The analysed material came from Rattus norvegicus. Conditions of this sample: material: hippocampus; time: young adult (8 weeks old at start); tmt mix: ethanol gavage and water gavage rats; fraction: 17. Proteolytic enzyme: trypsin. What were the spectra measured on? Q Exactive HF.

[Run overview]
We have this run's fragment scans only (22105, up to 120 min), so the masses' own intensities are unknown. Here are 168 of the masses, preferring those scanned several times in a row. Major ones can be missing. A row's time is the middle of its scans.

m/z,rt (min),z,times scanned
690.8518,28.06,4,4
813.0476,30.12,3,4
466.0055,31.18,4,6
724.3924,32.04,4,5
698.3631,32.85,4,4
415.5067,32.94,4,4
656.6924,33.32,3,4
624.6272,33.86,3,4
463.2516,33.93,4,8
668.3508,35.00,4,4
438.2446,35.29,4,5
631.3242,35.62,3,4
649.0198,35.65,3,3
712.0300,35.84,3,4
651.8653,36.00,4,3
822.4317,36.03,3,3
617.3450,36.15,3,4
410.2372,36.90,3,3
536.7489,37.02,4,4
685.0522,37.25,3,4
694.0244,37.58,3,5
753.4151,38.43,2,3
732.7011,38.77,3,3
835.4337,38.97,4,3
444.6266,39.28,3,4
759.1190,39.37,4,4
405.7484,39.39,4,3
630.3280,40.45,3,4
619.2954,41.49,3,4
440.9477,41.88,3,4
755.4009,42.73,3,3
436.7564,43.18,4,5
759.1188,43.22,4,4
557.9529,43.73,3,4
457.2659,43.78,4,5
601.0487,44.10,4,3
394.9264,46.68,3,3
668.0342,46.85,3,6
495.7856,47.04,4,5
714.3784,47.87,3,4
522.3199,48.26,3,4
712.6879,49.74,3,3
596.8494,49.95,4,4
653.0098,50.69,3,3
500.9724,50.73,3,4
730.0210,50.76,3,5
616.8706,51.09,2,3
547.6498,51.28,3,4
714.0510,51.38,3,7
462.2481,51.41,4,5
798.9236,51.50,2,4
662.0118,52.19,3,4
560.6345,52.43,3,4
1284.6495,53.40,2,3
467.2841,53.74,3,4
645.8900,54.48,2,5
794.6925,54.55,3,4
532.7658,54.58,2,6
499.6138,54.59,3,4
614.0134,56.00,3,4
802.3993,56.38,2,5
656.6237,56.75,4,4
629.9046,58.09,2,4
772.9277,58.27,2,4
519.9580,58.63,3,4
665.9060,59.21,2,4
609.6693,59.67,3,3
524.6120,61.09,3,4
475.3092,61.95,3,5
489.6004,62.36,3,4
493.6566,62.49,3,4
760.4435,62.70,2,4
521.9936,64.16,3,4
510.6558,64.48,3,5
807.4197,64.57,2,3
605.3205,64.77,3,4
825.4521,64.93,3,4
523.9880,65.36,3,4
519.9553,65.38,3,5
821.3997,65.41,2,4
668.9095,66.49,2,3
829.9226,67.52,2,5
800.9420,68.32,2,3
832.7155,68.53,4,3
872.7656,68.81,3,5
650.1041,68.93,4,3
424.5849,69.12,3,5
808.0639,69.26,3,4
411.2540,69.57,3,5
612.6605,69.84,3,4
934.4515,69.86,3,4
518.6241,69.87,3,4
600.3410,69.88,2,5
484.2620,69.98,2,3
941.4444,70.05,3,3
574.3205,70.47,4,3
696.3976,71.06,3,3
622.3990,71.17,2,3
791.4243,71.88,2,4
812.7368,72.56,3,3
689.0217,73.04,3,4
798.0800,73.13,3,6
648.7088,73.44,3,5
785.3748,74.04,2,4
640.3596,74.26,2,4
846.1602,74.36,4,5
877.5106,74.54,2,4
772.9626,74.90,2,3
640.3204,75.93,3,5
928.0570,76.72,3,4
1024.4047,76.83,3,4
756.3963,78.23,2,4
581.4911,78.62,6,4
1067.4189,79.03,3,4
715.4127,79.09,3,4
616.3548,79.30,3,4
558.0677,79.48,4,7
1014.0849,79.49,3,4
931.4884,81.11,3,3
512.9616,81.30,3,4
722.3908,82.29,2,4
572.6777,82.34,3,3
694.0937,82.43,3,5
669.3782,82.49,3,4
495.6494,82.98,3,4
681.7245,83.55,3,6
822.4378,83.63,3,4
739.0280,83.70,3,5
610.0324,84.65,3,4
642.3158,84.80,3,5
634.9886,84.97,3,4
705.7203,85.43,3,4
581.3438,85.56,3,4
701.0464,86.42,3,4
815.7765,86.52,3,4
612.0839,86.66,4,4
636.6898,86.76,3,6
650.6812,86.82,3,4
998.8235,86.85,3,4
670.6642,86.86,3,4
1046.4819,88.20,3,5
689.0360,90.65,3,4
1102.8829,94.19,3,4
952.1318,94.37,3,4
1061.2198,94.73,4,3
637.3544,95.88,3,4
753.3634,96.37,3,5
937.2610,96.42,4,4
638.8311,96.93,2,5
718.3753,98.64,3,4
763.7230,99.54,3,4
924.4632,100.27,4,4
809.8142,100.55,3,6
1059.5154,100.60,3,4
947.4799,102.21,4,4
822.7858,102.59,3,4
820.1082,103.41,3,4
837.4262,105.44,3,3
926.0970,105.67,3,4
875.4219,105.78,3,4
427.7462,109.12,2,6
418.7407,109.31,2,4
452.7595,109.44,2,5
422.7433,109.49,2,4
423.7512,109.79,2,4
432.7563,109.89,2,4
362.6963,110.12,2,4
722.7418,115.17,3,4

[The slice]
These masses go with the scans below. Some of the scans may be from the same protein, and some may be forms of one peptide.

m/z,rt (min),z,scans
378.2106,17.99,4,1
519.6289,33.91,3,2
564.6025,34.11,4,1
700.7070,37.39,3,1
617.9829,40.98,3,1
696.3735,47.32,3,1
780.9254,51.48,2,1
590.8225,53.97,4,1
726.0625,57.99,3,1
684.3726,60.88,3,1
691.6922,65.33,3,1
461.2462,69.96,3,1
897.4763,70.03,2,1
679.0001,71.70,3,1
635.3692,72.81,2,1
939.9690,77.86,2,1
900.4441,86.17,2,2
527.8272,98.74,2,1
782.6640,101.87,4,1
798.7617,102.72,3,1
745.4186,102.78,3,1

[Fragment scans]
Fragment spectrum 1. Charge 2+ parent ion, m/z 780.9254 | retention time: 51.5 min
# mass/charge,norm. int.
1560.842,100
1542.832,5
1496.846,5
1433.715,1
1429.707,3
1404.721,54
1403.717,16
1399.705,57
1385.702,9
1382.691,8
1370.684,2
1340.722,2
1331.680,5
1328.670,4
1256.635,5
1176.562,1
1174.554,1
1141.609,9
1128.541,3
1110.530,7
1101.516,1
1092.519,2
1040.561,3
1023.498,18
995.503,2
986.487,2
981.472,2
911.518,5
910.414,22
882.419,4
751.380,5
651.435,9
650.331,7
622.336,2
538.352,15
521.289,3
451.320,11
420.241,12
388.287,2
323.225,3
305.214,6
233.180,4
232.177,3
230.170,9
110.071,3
Putative IDs:
1. (tmtpro)-DTEEMLSK(tmtpro) | 99%
Source protein: Charged multivesicular body protein 4B (Chmp4b, A0A8I5ZP83)
Peak labels: 305.21 -> cleaved tag, 420.24 -> b1, 451.32 -> y1, 521.29 -> b2, 538.35 -> y2, 622.34 -> a3, 650.33 -> b3, 651.44 -> y3, 882.42 -> a5, 910.41 -> b5, 911.52 -> y5, 995.50 -> a6, 1023.50 -> b6, 1040.56 -> y6, 1092.52 -> b7-H2O, 1110.53 -> b7, 1141.61 -> y7, 1560.84 -> parent

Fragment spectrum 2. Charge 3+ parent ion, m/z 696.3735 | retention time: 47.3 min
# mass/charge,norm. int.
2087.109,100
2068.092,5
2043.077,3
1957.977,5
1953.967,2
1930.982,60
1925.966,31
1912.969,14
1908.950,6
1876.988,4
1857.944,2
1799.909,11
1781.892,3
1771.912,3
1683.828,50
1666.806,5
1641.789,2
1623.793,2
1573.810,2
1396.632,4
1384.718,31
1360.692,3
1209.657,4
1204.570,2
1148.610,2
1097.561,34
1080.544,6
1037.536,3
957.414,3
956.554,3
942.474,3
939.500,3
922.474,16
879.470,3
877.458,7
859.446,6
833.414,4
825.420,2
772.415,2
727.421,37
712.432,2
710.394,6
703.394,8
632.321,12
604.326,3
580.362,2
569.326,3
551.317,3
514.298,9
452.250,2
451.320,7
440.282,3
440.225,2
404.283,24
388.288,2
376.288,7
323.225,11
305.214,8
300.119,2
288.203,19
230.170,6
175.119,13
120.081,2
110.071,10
Putative IDs:
1. (tmtpro)-VPSDSSLGTPDGRPELR | 99%
Source protein: Cdc42-interacting protein 4 (Trip10, P97531)
Peak labels: 175.12 -> y1, 288.20 -> y2, 300.12 -> internal PSD, 305.21 -> cleaved tag, 376.29 -> a1, 404.28 -> b1, 440.23 -> internal GRPE, 514.30 -> y4, 703.39 -> b4, 710.39 -> y6-NH3, 727.42 -> y6, 772.42 -> b5-H2O, 825.42 -> y7-NH3, 833.41 -> y16-H2O^2, 859.45 -> b6-H2O, 877.46 -> b6, 922.47 -> y8-NH3, 939.50 -> y8, 1080.54 -> y10-NH3, 1097.56 -> y10, 1148.61 -> b9, 1360.69 -> b11, 1384.72 -> y13, 1573.81 -> b13, 1666.81 -> y16-NH3, 1683.83 -> y16, 1771.91 -> a15, 1781.89 -> b15-H2O, 1799.91 -> b15, 2087.11 -> parent

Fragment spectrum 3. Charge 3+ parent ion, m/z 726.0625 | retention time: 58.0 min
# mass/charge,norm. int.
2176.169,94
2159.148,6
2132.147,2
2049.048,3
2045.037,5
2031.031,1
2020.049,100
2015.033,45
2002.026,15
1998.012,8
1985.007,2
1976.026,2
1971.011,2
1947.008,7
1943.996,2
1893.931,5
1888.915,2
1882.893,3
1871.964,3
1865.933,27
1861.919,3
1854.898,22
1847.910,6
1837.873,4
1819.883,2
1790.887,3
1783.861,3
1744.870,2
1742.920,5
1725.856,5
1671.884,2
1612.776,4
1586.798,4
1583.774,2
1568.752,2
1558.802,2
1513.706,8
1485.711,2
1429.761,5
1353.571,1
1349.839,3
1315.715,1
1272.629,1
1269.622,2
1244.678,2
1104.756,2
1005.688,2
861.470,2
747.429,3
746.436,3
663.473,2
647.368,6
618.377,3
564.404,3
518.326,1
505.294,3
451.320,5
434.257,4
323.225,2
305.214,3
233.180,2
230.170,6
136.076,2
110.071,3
Putative IDs:
1. (tmtpro)-EALENANTNTEVLK(tmtpro) with a sodium ion in place of a proton (+21.982 Da) (unlocalised) | 40%
Source protein: Charged multivesicular body protein 4B (Chmp4b, A0A8I5ZP83), if the peptide is right
Peak labels: 305.21 -> cleaved tag, 434.26 -> b1, 451.32 -> y1, 505.29 -> b2, 564.40 -> y2, 618.38 -> b3, 663.47 -> y3, 861.47 -> b5, 1244.68 -> y8, 1315.72 -> y9, 1429.76 -> y10, 1485.71 -> a11, 1513.71 -> b11, 1558.80 -> y11, 1612.78 -> b12, 1671.88 -> y12, 1725.86 -> b13, 1742.92 -> y13, 2176.17 -> parent

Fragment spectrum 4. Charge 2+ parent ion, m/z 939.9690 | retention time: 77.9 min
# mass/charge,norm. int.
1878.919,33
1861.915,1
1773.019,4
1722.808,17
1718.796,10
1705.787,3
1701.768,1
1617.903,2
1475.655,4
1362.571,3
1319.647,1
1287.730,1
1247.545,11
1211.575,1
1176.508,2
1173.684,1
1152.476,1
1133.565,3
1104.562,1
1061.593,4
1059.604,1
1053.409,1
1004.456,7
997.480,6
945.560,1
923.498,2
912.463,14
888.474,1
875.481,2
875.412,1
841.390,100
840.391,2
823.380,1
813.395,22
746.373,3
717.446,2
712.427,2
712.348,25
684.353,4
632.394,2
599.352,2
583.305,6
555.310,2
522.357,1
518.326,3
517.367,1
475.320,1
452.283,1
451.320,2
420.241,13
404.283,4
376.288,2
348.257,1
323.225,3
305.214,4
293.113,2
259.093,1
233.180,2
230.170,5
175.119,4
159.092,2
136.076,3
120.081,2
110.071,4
Putative IDs:
1. (tmtpro)-VIDAGDEEWWQAR | 90%
Source protein: Disks large homolog 4 (Dlg4, P31016)
Peak labels: 159.09 -> immonium W, 175.12 -> y1, 305.21 -> cleaved tag, 376.29 -> a1, 404.28 -> b1, 517.37 -> b2, 632.39 -> b3, 746.37 -> y5, 875.41 -> y6, 875.48 -> b6, 1004.46 -> y7, 1133.57 -> b8, 1176.51 -> y9, 1247.55 -> y10, 1319.65 -> b9, 1362.57 -> y11, 1475.66 -> y12, 1878.92 -> parent

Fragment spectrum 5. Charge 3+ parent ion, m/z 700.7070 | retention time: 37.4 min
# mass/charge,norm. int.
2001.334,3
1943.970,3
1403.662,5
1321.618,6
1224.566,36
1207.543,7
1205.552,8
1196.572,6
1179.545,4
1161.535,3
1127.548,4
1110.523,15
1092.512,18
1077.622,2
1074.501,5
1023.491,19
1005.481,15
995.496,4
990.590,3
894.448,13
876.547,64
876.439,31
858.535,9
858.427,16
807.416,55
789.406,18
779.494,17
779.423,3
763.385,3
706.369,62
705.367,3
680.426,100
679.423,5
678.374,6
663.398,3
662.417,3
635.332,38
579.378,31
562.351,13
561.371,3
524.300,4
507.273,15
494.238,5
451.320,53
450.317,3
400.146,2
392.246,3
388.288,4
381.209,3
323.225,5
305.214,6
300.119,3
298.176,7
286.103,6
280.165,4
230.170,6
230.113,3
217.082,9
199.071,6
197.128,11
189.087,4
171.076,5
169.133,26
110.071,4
Putative IDs:
1. (tmtpro)-SDQATSESNPVTQK(tmtpro) | 99%
Source protein: Zinc finger ZZ-type and EF-hand domain containing 1 (Zzef1, D3ZG78)
Peak labels: 169.13 -> internal PV-CO, 171.08 -> internal TS-H2O, 189.09 -> internal TS, 197.13 -> internal PV, 199.07 -> internal SE-H2O, 217.08 -> internal SE, 230.11 -> internal TQ, 280.17 -> internal PVT-H2O, 298.18 -> internal PVT, 305.21 -> cleaved tag, 392.25 -> b1, 451.32 -> y1, 507.27 -> b2, 561.37 -> y2-H2O, 562.35 -> y2-NH3, 579.38 -> y2, 635.33 -> b3, 662.42 -> y3-H2O, 663.40 -> y3-NH3, 678.37 -> a4, 680.43 -> y3, 706.37 -> b4, 779.42 -> a5, 779.49 -> y4, 789.41 -> b5-H2O, 807.42 -> b5, 858.54 -> y5-H2O, 876.44 -> b6-H2O, 876.55 -> y5, 894.45 -> b6, 990.59 -> y6, 995.50 -> a7, 1005.48 -> b7-H2O, 1023.49 -> b7, 1077.62 -> y7, 1092.51 -> b8-H2O, 1110.52 -> b8, 1196.57 -> a9, 1207.54 -> b9-NH3, 1224.57 -> b9, 1321.62 -> b10, 1403.66 -> b11-NH3

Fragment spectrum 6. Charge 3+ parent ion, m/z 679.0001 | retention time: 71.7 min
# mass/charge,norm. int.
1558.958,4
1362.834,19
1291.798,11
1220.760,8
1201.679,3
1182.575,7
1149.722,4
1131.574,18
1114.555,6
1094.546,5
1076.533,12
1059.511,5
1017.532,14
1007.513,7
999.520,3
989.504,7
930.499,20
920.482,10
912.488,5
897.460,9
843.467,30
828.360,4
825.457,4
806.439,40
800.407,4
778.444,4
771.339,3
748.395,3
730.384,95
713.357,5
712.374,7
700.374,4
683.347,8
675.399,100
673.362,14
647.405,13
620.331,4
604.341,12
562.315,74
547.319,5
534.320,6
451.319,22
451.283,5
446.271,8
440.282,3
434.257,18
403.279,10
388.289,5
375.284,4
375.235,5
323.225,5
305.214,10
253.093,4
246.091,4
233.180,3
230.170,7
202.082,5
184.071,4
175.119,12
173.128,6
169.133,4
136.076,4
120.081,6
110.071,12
Putative IDs:
1. (tmtpro)-EQLMNSSLGS(ph)GTASLR | 99%
Source protein: Disks large homolog 4 (Dlg4, P31016)
Peak labels: 175.12 -> y1, 184.07 -> internal NS-H2O, 202.08 -> internal NS, 246.09 -> internal MN, 305.21 -> cleaved tag, 375.24 -> y3, 434.26 -> b1, 446.27 -> y4, 534.32 -> a2, 547.32 -> y5, 562.32 -> b2, 604.34 -> y6, 647.41 -> a3, 673.36 -> y7-H3PO4, 675.40 -> b3, 730.38 -> y8-H3PO4, 771.34 -> y7, 778.44 -> a4, 806.44 -> b4, 828.36 -> y8, 843.47 -> y9-H3PO4, 920.48 -> b5, 930.50 -> y10-H3PO4, 989.50 -> b6-H2O, 1007.51 -> b6, 1017.53 -> y11-H3PO4, 1076.53 -> b7-H2O, 1094.55 -> b7, 1131.57 -> y12-H3PO4

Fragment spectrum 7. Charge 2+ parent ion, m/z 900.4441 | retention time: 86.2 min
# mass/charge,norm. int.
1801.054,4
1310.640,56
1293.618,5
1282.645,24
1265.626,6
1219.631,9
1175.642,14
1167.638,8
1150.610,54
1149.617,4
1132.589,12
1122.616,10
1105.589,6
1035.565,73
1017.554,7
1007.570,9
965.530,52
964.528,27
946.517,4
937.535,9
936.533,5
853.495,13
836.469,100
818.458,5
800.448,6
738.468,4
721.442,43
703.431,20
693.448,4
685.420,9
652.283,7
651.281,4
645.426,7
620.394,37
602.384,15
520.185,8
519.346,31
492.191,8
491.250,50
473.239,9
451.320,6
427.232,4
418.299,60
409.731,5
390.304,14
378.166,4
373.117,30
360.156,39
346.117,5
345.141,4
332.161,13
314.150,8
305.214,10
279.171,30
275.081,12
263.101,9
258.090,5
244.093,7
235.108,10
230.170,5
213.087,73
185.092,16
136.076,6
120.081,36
Putative IDs:
1. (tmtpro)-ITTTDQANC(cam)PDFL | 99%
Source protein: Apolipoprotein D (Apod, A6IRW7)
Peak labels: 120.08 -> immonium F, 185.09 -> internal PD-CO, 213.09 -> internal PD, 235.11 -> internal DF-CO, 244.09 -> internal DQ, 258.09 -> internal C(cam)P, 263.10 -> internal DF, 275.08 -> internal NC(cam), 279.17 -> y2, 305.21 -> cleaved tag, 345.14 -> internal TDQ, 346.12 -> internal ANC(cam), 360.16 -> internal PDF, 373.12 -> internal C(cam)PD, 390.30 -> a1, 418.30 -> b1, 473.24 -> y4-H2O, 491.25 -> y4, 519.35 -> b2, 520.19 -> internal C(cam)PDF, 602.38 -> b3-H2O, 620.39 -> b3, 651.28 -> y5, 693.45 -> a4, 703.43 -> b4-H2O, 721.44 -> b4, 818.46 -> b5-H2O, 836.47 -> b5, 936.53 -> a6, 946.52 -> b6-H2O, 964.53 -> b6, 1007.57 -> a7, 1017.55 -> b7-H2O, 1035.57 -> b7, 1132.59 -> b8-NH3, 1149.62 -> b8

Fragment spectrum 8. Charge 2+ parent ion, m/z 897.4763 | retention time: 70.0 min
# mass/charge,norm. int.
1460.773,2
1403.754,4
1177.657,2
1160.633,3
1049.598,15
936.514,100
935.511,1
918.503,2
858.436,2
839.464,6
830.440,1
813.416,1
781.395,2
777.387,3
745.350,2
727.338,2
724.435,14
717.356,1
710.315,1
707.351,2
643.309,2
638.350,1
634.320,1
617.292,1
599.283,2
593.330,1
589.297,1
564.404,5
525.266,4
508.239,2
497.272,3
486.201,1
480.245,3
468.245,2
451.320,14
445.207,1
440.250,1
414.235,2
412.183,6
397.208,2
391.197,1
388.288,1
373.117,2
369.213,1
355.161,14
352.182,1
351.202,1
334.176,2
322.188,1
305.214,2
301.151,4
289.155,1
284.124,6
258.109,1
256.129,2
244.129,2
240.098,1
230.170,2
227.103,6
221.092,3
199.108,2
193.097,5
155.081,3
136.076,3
Putative IDs:
1. GYLGPEQLPDC(cam)LK(tmtpro) | 99%
Source protein: Malate dehydrogenase, mitochondrial (Mdh2, P04636)
Peak labels: 136.08 -> immonium Y, 155.08 -> internal GP, 193.10 -> a2, 199.11 -> internal PE-CO, 221.09 -> b2, 227.10 -> internal PE, 240.10 -> internal EQ-H2O, 258.11 -> internal EQ, 284.12 -> internal GPE, 305.21 -> cleaved tag, 334.18 -> b3, 355.16 -> internal PEQ, 373.12 -> internal PDC(cam), 391.20 -> b4, 397.21 -> internal LGPE, 412.18 -> internal GPEQ, 451.32 -> y1, 468.25 -> internal PEQL, 486.20 -> internal LPDC(cam), 564.40 -> y2, 589.30 -> a6, 599.28 -> b6-H2O, 617.29 -> b6, 717.36 -> a7, 724.44 -> y3, 727.34 -> b7-H2O, 745.35 -> b7, 830.44 -> a8, 839.46 -> y4, 858.44 -> b8, 918.50 -> y5-H2O, 936.51 -> y5, 1049.60 -> y6, 1160.63 -> y7-NH3, 1177.66 -> y7, 1403.75 -> y9, 1460.77 -> y10

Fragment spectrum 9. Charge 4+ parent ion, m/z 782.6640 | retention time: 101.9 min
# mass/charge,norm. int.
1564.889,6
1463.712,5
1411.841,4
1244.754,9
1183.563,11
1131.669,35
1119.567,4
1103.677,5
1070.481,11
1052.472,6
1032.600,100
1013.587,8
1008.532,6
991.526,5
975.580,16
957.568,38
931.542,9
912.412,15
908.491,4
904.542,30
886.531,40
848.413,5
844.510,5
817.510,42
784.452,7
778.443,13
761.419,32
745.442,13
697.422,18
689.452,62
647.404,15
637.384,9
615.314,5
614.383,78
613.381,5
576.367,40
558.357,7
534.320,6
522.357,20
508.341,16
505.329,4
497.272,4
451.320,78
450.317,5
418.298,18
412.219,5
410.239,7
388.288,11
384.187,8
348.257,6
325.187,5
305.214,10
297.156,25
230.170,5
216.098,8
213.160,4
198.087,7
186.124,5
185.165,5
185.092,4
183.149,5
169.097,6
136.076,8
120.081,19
Putative IDs:
1. (tmtpro)-ISALQSAGVIVSMSPAQLGTC(triox)M(ox)YK(tmtpro) | 90%
Source protein: Succinate--CoA ligase [ADP/GDP-forming] subunit alpha, mitochondrial (Suclg1, P13086)
Peak labels: 136.08 -> immonium Y, 169.10 -> internal PA, 185.09 -> internal SP, 185.17 -> internal VI-CO, 198.09 -> internal QS-H2O, 213.16 -> internal VI, 216.10 -> internal QS, 297.16 -> internal PAQ, 305.21 -> cleaved tag, 384.19 -> internal SPAQ, 410.24 -> internal PAQL, 418.30 -> b1, 451.32 -> y1, 505.33 -> b2, 558.36 -> b3-H2O, 576.37 -> b3, 614.38 -> y2, 689.45 -> b4, 697.42 -> y3-CH4SO, 761.42 -> y3, 817.51 -> b5, 848.41 -> y4-CH4SO, 886.53 -> b6-H2O, 904.54 -> b6, 912.41 -> y4, 957.57 -> b7-H2O, 975.58 -> b7, 1032.60 -> b8, 1052.47 -> y6-H2O, 1070.48 -> y6, 1103.68 -> a9, 1119.57 -> y7-CH4SO, 1131.67 -> b9, 1183.56 -> y7, 1244.75 -> b10

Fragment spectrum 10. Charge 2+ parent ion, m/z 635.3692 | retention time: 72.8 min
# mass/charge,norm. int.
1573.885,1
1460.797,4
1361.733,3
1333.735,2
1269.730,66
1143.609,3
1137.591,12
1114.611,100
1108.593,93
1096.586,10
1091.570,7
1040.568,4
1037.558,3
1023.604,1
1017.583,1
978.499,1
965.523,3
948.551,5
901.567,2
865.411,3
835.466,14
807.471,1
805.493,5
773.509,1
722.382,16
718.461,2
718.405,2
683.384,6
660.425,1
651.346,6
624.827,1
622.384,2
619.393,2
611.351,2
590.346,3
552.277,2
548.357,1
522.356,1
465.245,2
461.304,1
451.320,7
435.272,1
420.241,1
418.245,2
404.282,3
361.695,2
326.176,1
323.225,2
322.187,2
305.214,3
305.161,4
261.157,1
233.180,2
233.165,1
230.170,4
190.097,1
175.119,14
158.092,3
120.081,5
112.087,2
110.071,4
Putative IDs:
1. (tmtpro)-C(cam)SVALLFR | 99%
Source protein: SET binding factor 1 (Sbf1, M0RAP5)
Peak labels: 112.09 -> immonium R-NH3, 120.08 -> immonium F, 158.09 -> y1-NH3, 175.12 -> y1, 305.16 -> y2-NH3, 305.21 -> cleaved tag, 322.19 -> y2, 418.25 -> y3-NH3, 435.27 -> y3, 465.25 -> b1, 548.36 -> y4, 552.28 -> b2, 619.39 -> y5, 651.35 -> b3, 718.46 -> y6, 722.38 -> b4, 805.49 -> y7, 807.47 -> a5, 835.47 -> b5, 948.55 -> b6, 1269.73 -> parent

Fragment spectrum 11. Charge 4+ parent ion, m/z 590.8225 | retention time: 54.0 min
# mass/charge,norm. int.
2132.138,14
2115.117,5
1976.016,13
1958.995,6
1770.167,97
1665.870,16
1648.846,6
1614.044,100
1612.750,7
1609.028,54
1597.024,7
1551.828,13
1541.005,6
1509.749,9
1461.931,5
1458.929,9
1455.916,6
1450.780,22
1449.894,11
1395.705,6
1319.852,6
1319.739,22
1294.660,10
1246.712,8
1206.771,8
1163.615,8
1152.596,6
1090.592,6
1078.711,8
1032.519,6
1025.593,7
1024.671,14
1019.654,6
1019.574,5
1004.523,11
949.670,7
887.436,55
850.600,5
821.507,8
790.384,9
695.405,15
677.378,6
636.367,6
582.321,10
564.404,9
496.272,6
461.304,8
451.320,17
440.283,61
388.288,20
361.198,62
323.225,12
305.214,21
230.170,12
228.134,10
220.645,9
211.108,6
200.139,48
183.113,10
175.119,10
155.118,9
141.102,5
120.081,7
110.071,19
Putative IDs:
1. (tmtpro)-NLYNTMK(tmtpro)PSNLDWR | 98%
Source protein: Shisa family member 7 (Shisa7, A0A8I6ANL3)
Peak labels: 175.12 -> y1, 305.21 -> cleaved tag, 361.20 -> y2, 695.41 -> b3, 790.38 -> y6, 887.44 -> y7, 1319.74 -> y8, 1450.78 -> y9, 1551.83 -> y10, 1648.85 -> y11-NH3, 1665.87 -> y11

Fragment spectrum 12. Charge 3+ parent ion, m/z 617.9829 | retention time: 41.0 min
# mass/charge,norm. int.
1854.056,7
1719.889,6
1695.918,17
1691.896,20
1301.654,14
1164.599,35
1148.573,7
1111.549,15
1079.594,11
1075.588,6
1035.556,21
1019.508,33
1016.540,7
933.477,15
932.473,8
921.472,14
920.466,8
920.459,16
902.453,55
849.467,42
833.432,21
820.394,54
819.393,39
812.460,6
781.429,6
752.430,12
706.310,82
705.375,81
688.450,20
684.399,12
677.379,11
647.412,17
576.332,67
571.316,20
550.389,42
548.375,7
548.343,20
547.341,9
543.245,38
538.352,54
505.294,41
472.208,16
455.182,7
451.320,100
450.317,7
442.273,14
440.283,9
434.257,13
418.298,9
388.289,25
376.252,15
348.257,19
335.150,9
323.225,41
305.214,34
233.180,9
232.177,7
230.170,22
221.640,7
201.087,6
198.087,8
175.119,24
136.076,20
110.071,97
Putative IDs:
1. (tmtpro)-AEAEQSILYAHC(cam)R | 99%
Source protein: Zinc finger ZZ-type and EF-hand domain containing 1 (Zzef1, D3ZG78)
Peak labels: 110.07 -> immonium H, 136.08 -> immonium Y, 175.12 -> y1, 201.09 -> internal EA, 305.21 -> cleaved tag, 335.15 -> y2, 348.26 -> a1, 376.25 -> b1, 455.18 -> y3-NH3, 472.21 -> y3, 505.29 -> b2, 543.25 -> y4, 576.33 -> b3, 677.38 -> a4, 705.38 -> b4, 706.31 -> y5, 819.39 -> y6, 833.43 -> b5, 902.45 -> b6-H2O, 920.47 -> b6, 932.47 -> y7, 1019.51 -> y8

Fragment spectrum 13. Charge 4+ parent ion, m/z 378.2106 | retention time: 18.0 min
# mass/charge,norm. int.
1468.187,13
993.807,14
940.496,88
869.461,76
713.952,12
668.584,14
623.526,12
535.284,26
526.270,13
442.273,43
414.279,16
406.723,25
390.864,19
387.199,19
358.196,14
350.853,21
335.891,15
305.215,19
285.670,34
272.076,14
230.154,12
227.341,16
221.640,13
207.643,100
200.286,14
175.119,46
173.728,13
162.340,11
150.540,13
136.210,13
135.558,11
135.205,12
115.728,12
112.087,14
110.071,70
Putative IDs:
1. (tmtpro)-HQAGPATRPDR | 99%
Source protein: Shisa family member 7 (Shisa7, A0A8I6ANL3)
Peak labels: 110.07 -> immonium H, 112.09 -> immonium R-NH3, 175.12 -> y1, 221.64 -> b1^2, 285.67 -> b2^2, 305.22 -> cleaved tag, 358.20 -> y6^2, 387.20 -> y3, 406.72 -> y7^2, 414.28 -> a1, 442.27 -> b1, 526.27 -> y4-NH3, 869.46 -> y8, 940.50 -> y9

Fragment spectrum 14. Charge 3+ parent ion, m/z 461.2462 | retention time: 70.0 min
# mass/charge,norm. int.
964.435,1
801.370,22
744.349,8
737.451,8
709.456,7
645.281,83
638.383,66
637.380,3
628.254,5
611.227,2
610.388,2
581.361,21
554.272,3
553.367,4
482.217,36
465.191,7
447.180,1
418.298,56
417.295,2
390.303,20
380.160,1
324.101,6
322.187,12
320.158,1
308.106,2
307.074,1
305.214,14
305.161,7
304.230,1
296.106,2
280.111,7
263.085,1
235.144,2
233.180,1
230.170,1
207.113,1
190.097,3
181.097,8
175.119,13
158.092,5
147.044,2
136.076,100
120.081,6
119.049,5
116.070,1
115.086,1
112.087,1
Putative IDs:
1. (tmtpro)-LYGVYC(cam)FR | 99%
Source protein: Hyaluronan and proteoglycan link protein 1 (Hapln1, P03994)
Peak labels: 112.09 -> immonium R-NH3, 120.08 -> immonium F, 136.08 -> immonium Y, 158.09 -> y1-NH3, 175.12 -> y1, 280.11 -> internal C(cam)F-CO, 296.11 -> internal YC(cam)-CO, 305.16 -> y2-NH3, 305.21 -> cleaved tag, 308.11 -> internal C(cam)F, 320.16 -> internal YGV, 322.19 -> y2, 324.10 -> internal YC(cam), 390.30 -> a1, 418.30 -> b1, 465.19 -> y3-NH3, 482.22 -> y3, 553.37 -> a2, 581.36 -> b2, 610.39 -> a3, 628.25 -> y4-NH3, 638.38 -> b3, 645.28 -> y4, 709.46 -> a4, 737.45 -> b4, 744.35 -> y5, 801.37 -> y6, 964.44 -> y7

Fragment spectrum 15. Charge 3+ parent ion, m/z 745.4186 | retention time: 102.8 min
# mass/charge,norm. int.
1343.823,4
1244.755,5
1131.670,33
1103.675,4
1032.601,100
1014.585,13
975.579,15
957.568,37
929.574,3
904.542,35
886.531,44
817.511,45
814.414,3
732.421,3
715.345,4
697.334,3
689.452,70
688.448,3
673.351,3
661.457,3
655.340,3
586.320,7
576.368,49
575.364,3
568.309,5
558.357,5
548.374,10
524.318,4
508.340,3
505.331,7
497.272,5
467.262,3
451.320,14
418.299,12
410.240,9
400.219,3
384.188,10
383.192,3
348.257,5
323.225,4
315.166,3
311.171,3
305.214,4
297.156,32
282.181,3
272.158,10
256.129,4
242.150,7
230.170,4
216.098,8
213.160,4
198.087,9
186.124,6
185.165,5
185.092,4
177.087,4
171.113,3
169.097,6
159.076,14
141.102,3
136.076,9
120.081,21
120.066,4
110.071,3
Against scan 9, this peptide measures about 893.39 Da lighter. Recurring here: that scan's b3, b4, b5, b6, b7, b8, b9 and b10. Shifted by that mass: that scan's y6 to 177.09 (y2 here).
Putative IDs:
1. (tmtpro)-ISALQSAGVIVSMSPAQLGT | 99%
Source protein: Succinate--CoA ligase [ADP/GDP-forming] subunit alpha, mitochondrial (Suclg1, P13086)
Peak labels: 120.07 -> y1, 141.10 -> internal PA-CO, 159.08 -> y2-H2O, 169.10 -> internal PA, 171.11 -> internal LG, 177.09 -> y2, 185.09 -> internal SP, 185.17 -> internal VI-CO, 198.09 -> internal QS-H2O, 213.16 -> internal VI, 216.10 -> internal QS, 242.15 -> internal LQ, 256.13 -> internal SPA, 272.16 -> y3-H2O, 297.16 -> internal PAQ, 305.21 -> cleaved tag, 315.17 -> internal SAGV, 384.19 -> internal SPAQ, 400.22 -> y4-H2O, 410.24 -> internal PAQL, 418.30 -> b1, 467.26 -> internal PAQLG, 505.33 -> b2, 548.37 -> a3, 558.36 -> b3-H2O, 568.31 -> y6-H2O, 576.37 -> b3, 586.32 -> y6, 655.34 -> y7-H2O, 661.46 -> a4, 673.35 -> y7, 689.45 -> b4, 817.51 -> b5, 886.53 -> b6-H2O, 904.54 -> b6, 957.57 -> b7-H2O, 975.58 -> b7, 1014.59 -> b8-H2O, 1032.60 -> b8, 1103.68 -> a9, 1131.67 -> b9, 1244.76 -> b10, 1343.82 -> b11

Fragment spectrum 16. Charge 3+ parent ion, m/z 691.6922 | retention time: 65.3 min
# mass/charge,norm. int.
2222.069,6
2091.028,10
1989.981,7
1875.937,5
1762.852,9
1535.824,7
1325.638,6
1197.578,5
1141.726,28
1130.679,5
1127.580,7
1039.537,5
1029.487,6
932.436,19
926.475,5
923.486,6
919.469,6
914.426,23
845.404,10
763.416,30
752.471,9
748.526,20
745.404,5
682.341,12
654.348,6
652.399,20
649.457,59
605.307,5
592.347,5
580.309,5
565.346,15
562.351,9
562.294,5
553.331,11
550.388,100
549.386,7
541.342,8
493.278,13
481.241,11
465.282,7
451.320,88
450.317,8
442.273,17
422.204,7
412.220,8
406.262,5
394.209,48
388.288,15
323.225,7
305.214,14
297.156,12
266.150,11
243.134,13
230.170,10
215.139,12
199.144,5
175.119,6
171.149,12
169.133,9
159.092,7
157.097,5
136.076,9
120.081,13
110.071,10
Putative IDs:
1. (tmtpro)-TLEDPWTGSESDK(tmtpro) | 70%
Source protein: DnaJ homolog subfamily C member 16 (Dnajc16, Q5FVM7), if the peptide is right
Peak labels: 159.09 -> immonium W, 305.21 -> cleaved tag, 406.26 -> b1, 451.32 -> y1, 745.40 -> b4-H2O, 763.42 -> b4, 926.48 -> y6

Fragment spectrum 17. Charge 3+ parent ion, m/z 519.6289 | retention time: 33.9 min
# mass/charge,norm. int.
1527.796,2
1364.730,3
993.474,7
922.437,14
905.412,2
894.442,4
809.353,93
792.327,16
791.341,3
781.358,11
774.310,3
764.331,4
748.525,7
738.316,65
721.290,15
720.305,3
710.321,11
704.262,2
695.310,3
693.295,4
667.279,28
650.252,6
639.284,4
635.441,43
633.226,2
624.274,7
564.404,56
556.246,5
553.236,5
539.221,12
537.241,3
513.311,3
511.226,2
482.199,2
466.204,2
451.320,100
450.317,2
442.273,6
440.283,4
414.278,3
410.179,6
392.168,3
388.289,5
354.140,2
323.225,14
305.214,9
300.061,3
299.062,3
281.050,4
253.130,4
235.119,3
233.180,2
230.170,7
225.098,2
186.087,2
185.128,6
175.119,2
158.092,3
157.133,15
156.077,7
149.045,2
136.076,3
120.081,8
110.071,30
Putative IDs:
1. NASHEQAAIALK(tmtpro) | 99%
Source protein: Disks large homolog 4 (Dlg4, P31016)
Peak labels: 110.07 -> immonium H, 157.13 -> internal AI-CO, 158.09 -> a2, 185.13 -> internal AI, 186.09 -> b2, 225.10 -> internal SH, 305.21 -> cleaved tag, 354.14 -> internal SHE, 392.17 -> b4-H2O, 410.18 -> b4, 451.32 -> y1, 466.20 -> internal HEQA, 482.20 -> internal SHEQ, 511.23 -> a5, 539.22 -> b5, 564.40 -> y2, 635.44 -> y3, 639.28 -> a6, 650.25 -> b6-NH3, 667.28 -> b6, 710.32 -> a7, 720.31 -> b7-H2O, 721.29 -> b7-NH3, 738.32 -> b7, 748.53 -> y4, 781.36 -> a8, 791.34 -> b8-H2O, 792.33 -> b8-NH3, 809.35 -> b8, 894.44 -> a9, 905.41 -> b9-NH3, 922.44 -> b9, 993.47 -> b10

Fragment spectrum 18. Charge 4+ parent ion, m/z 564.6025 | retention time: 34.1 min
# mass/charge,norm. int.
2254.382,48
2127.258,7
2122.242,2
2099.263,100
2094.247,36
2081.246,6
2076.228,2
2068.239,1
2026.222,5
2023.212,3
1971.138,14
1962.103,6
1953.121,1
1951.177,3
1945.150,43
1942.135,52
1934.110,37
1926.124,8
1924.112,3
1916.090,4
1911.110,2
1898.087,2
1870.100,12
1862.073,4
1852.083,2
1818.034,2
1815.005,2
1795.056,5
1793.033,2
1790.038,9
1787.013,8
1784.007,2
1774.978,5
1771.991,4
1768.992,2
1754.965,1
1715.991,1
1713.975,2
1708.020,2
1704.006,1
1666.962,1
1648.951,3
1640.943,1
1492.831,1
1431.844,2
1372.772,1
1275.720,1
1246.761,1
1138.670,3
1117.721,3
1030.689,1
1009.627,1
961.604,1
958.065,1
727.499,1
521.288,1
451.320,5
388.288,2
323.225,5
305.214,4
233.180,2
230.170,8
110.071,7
Putative IDs:
1. (tmtpro)-SK(tmtpro)GQESFK(tmtpro)K(tmtpro) | 90%
Source protein: Nucleophosmin (Npm1, P13084)
Peak labels: 305.21 -> cleaved tag, 451.32 -> y1, 1009.63 -> b4, 1030.69 -> y3, 1117.72 -> y4, 1138.67 -> b5, 1246.76 -> y5, 1372.77 -> b7, 1431.84 -> y7

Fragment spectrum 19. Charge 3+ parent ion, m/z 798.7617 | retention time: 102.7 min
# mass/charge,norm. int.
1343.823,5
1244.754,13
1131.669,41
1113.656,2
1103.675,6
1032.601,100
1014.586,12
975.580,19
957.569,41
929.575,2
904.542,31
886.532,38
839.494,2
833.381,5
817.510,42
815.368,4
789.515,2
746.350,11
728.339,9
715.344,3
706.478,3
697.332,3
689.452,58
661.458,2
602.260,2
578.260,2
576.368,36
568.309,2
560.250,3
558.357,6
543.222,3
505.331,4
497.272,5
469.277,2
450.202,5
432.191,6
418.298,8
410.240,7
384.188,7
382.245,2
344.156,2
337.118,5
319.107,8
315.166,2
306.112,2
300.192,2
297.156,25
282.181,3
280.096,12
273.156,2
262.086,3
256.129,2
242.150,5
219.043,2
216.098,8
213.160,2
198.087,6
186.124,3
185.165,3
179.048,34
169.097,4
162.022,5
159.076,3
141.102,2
Relative to scan 15, the neutral mass is about 160.03 Da heavier. Shared peaks include that scan's b4, b5, b6, b7, b8, b9, b10 and b11. Shifted by that mass: scan 15's y1 to 280.10 (y2 here), y2 to 337.12 (y3 here), y6 to 746.35 (y7 here), y7 to 833.38 (y8 here).
Putative IDs:
1. (tmtpro)-ISALQSAGVIVSMSPAQLGTC(cam) | 99%
Source protein: Succinate--CoA ligase [ADP/GDP-forming] subunit alpha, mitochondrial (Suclg1, P13086)
Peak labels: 141.10 -> internal PA-CO, 159.08 -> internal SA, 169.10 -> internal PA, 179.05 -> y1, 185.17 -> internal VI-CO, 198.09 -> internal QS-H2O, 213.16 -> internal VI, 216.10 -> internal QS, 242.15 -> internal LQ, 256.13 -> internal SPA, 262.09 -> y2-H2O, 280.10 -> y2, 282.18 -> internal IVS-H2O, 297.16 -> internal PAQ, 300.19 -> internal IVS, 306.11 -> internal SMS, 315.17 -> internal SAGV, 319.11 -> y3-H2O, 337.12 -> y3, 344.16 -> internal QSAG, 384.19 -> internal SPAQ, 410.24 -> internal PAQL, 418.30 -> b1, 432.19 -> y4-H2O, 450.20 -> y4, 505.33 -> b2, 558.36 -> b3-H2O, 560.25 -> y5-H2O, 568.31 -> internal PAQLGT, 576.37 -> b3, 578.26 -> y5, 661.46 -> a4, 689.45 -> b4, 728.34 -> y7-H2O, 746.35 -> y7, 789.52 -> a5, 815.37 -> y8-H2O, 817.51 -> b5, 833.38 -> y8, 886.53 -> b6-H2O, 904.54 -> b6, 957.57 -> b7-H2O, 975.58 -> b7, 1014.59 -> b8-H2O, 1032.60 -> b8, 1103.68 -> a9, 1113.66 -> b9-H2O, 1131.67 -> b9, 1244.75 -> b10, 1343.82 -> b11

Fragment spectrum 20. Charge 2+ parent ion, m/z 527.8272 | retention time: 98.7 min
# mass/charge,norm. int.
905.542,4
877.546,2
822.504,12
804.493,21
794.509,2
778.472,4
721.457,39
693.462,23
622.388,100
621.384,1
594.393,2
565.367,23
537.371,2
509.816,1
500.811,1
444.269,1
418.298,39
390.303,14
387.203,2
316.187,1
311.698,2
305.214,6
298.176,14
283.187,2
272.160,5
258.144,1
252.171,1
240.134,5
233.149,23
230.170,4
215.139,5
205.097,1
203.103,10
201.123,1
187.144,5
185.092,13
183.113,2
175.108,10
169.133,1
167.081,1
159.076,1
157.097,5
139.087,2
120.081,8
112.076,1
Putative IDs:
1. (tmtpro)-IFGVTTL | 95%
Source protein: Malate dehydrogenase, mitochondrial (Mdh2, P04636)
Peak labels: 120.08 -> immonium F, 157.10 -> internal GV, 175.11 -> internal TT-CO, 183.11 -> internal VT-H2O, 185.09 -> internal TT-H2O, 201.12 -> internal VT, 203.10 -> internal TT, 205.10 -> internal FG, 215.14 -> y2-H2O, 233.15 -> y2, 240.13 -> internal GVT-H2O, 258.14 -> internal GVT, 305.21 -> cleaved tag, 316.19 -> y3-H2O, 390.30 -> a1, 418.30 -> b1, 537.37 -> a2, 565.37 -> b2, 594.39 -> a3, 622.39 -> b3, 693.46 -> a4, 721.46 -> b4, 794.51 -> a5, 804.49 -> b5-H2O, 822.50 -> b5, 905.54 -> b6-H2O

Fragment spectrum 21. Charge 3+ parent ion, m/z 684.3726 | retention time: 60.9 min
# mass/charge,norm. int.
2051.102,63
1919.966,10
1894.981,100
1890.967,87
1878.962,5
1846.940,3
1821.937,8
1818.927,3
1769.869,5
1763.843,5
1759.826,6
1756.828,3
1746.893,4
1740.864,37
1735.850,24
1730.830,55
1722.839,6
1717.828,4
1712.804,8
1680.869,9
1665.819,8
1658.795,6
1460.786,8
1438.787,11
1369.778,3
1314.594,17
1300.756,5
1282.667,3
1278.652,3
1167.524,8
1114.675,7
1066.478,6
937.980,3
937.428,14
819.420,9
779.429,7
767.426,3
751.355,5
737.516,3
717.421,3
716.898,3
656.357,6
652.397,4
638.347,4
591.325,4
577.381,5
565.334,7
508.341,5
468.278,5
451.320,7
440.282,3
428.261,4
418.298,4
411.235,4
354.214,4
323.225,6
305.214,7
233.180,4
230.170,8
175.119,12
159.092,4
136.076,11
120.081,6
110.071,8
Putative IDs:
1. (tmtpro)-K(tmtpro)FTEWC(cam)YGPVR | 99%
Source protein: Transient receptor potential cation channel subfamily V member 2 (Trpv2, Q9WUD2)
Peak labels: 120.08 -> immonium F, 136.08 -> immonium Y, 159.09 -> immonium W, 175.12 -> y1, 305.21 -> cleaved tag, 354.21 -> y3-NH3, 411.24 -> y4-NH3, 428.26 -> y4, 591.33 -> y5, 737.52 -> b1, 751.36 -> y6, 937.43 -> y7, 1066.48 -> y8, 1114.68 -> b4, 1167.52 -> y9, 1300.76 -> b5, 1314.59 -> y10, 1460.79 -> b6, 1680.87 -> b8, 2051.10 -> parent

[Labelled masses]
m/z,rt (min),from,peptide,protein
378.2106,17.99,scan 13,(tmtpro)-HQAGPATRPDR,Shisa7
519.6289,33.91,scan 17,NASHEQAAIALK(tmtpro),Dlg4
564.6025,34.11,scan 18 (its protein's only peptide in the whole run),(tmtpro)-SK(tmtpro)GQESFK(tmtpro)K(tmtpro),Npm1 (rests on one peptide)
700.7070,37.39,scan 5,(tmtpro)-SDQATSESNPVTQK(tmtpro),Zzef1
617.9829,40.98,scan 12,(tmtpro)-AEAEQSILYAHC(cam)R,Zzef1
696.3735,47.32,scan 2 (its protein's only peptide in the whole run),(tmtpro)-VPSDSSLGTPDGRPELR,Trip10 (rests on one peptide)
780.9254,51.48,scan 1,(tmtpro)-DTEEMLSK(tmtpro),Chmp4b
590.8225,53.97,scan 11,(tmtpro)-NLYNTMK(tmtpro)PSNLDWR,Shisa7
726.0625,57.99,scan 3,"(tmtpro)-EALENANTNTEVLK(tmtpro), carrying a sodium ion in place of a proton (+21.982 Da) at an undetermined site (only a guess)","Chmp4b, if the peptide is right"
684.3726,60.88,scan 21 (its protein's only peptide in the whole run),(tmtpro)-K(tmtpro)FTEWC(cam)YGPVR,Trpv2 (rests on one peptide)
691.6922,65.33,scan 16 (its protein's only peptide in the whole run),(tmtpro)-TLEDPWTGSESDK(tmtpro) (uncertain),"Dnajc16, if the peptide is right (rests on one peptide)"
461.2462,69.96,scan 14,(tmtpro)-LYGVYC(cam)FR,Hapln1
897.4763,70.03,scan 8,GYLGPEQLPDC(cam)LK(tmtpro),Mdh2
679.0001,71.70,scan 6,(tmtpro)-EQLMNSSLGS(ph)GTASLR,Dlg4
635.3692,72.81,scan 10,(tmtpro)-C(cam)SVALLFR,Sbf1
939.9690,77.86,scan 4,(tmtpro)-VIDAGDEEWWQAR,Dlg4
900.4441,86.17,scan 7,(tmtpro)-ITTTDQANC(cam)PDFL,Apod
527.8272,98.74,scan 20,(tmtpro)-IFGVTTL,Mdh2
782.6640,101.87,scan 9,(tmtpro)-ISALQSAGVIVSMSPAQLGTC(triox)M(ox)YK(tmtpro),Suclg1
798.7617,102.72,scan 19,(tmtpro)-ISALQSAGVIVSMSPAQLGTC(cam),Suclg1
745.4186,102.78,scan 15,(tmtpro)-ISALQSAGVIVSMSPAQLGT,Suclg1

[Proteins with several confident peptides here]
- Scans 4, 6 and 17: 3 peptides of Disks large homolog 4 (Dlg4, P31016). These scans cover residues 369-380, 409-424 and 462-474 of its 724 residues.
- Scans 5 and 12: 2 peptides of Zinc finger ZZ-type and EF-hand domain containing 1 (Zzef1, D3ZG78). These scans cover residues 708-720 and 2557-2570 of its 2965 residues.
- Scans 8 and 20: 2 peptides of Malate dehydrogenase, mitochondrial (Mdh2, P04636). These scans cover residues 79-91 and 166-172 of its 338 residues.
- Scans 9, 15 and 19: 3 peptides of Succinate--CoA ligase [ADP/GDP-forming] subunit alpha, mitochondrial (Suclg1, P13086). These scans cover residues 315-338 of its 346 residues.
- Scans 11 and 13: 2 peptides of Shisa family member 7 (Shisa7, A0A8I6ANL3). These scans cover residues 235-245 and 268-281 of its 541 residues.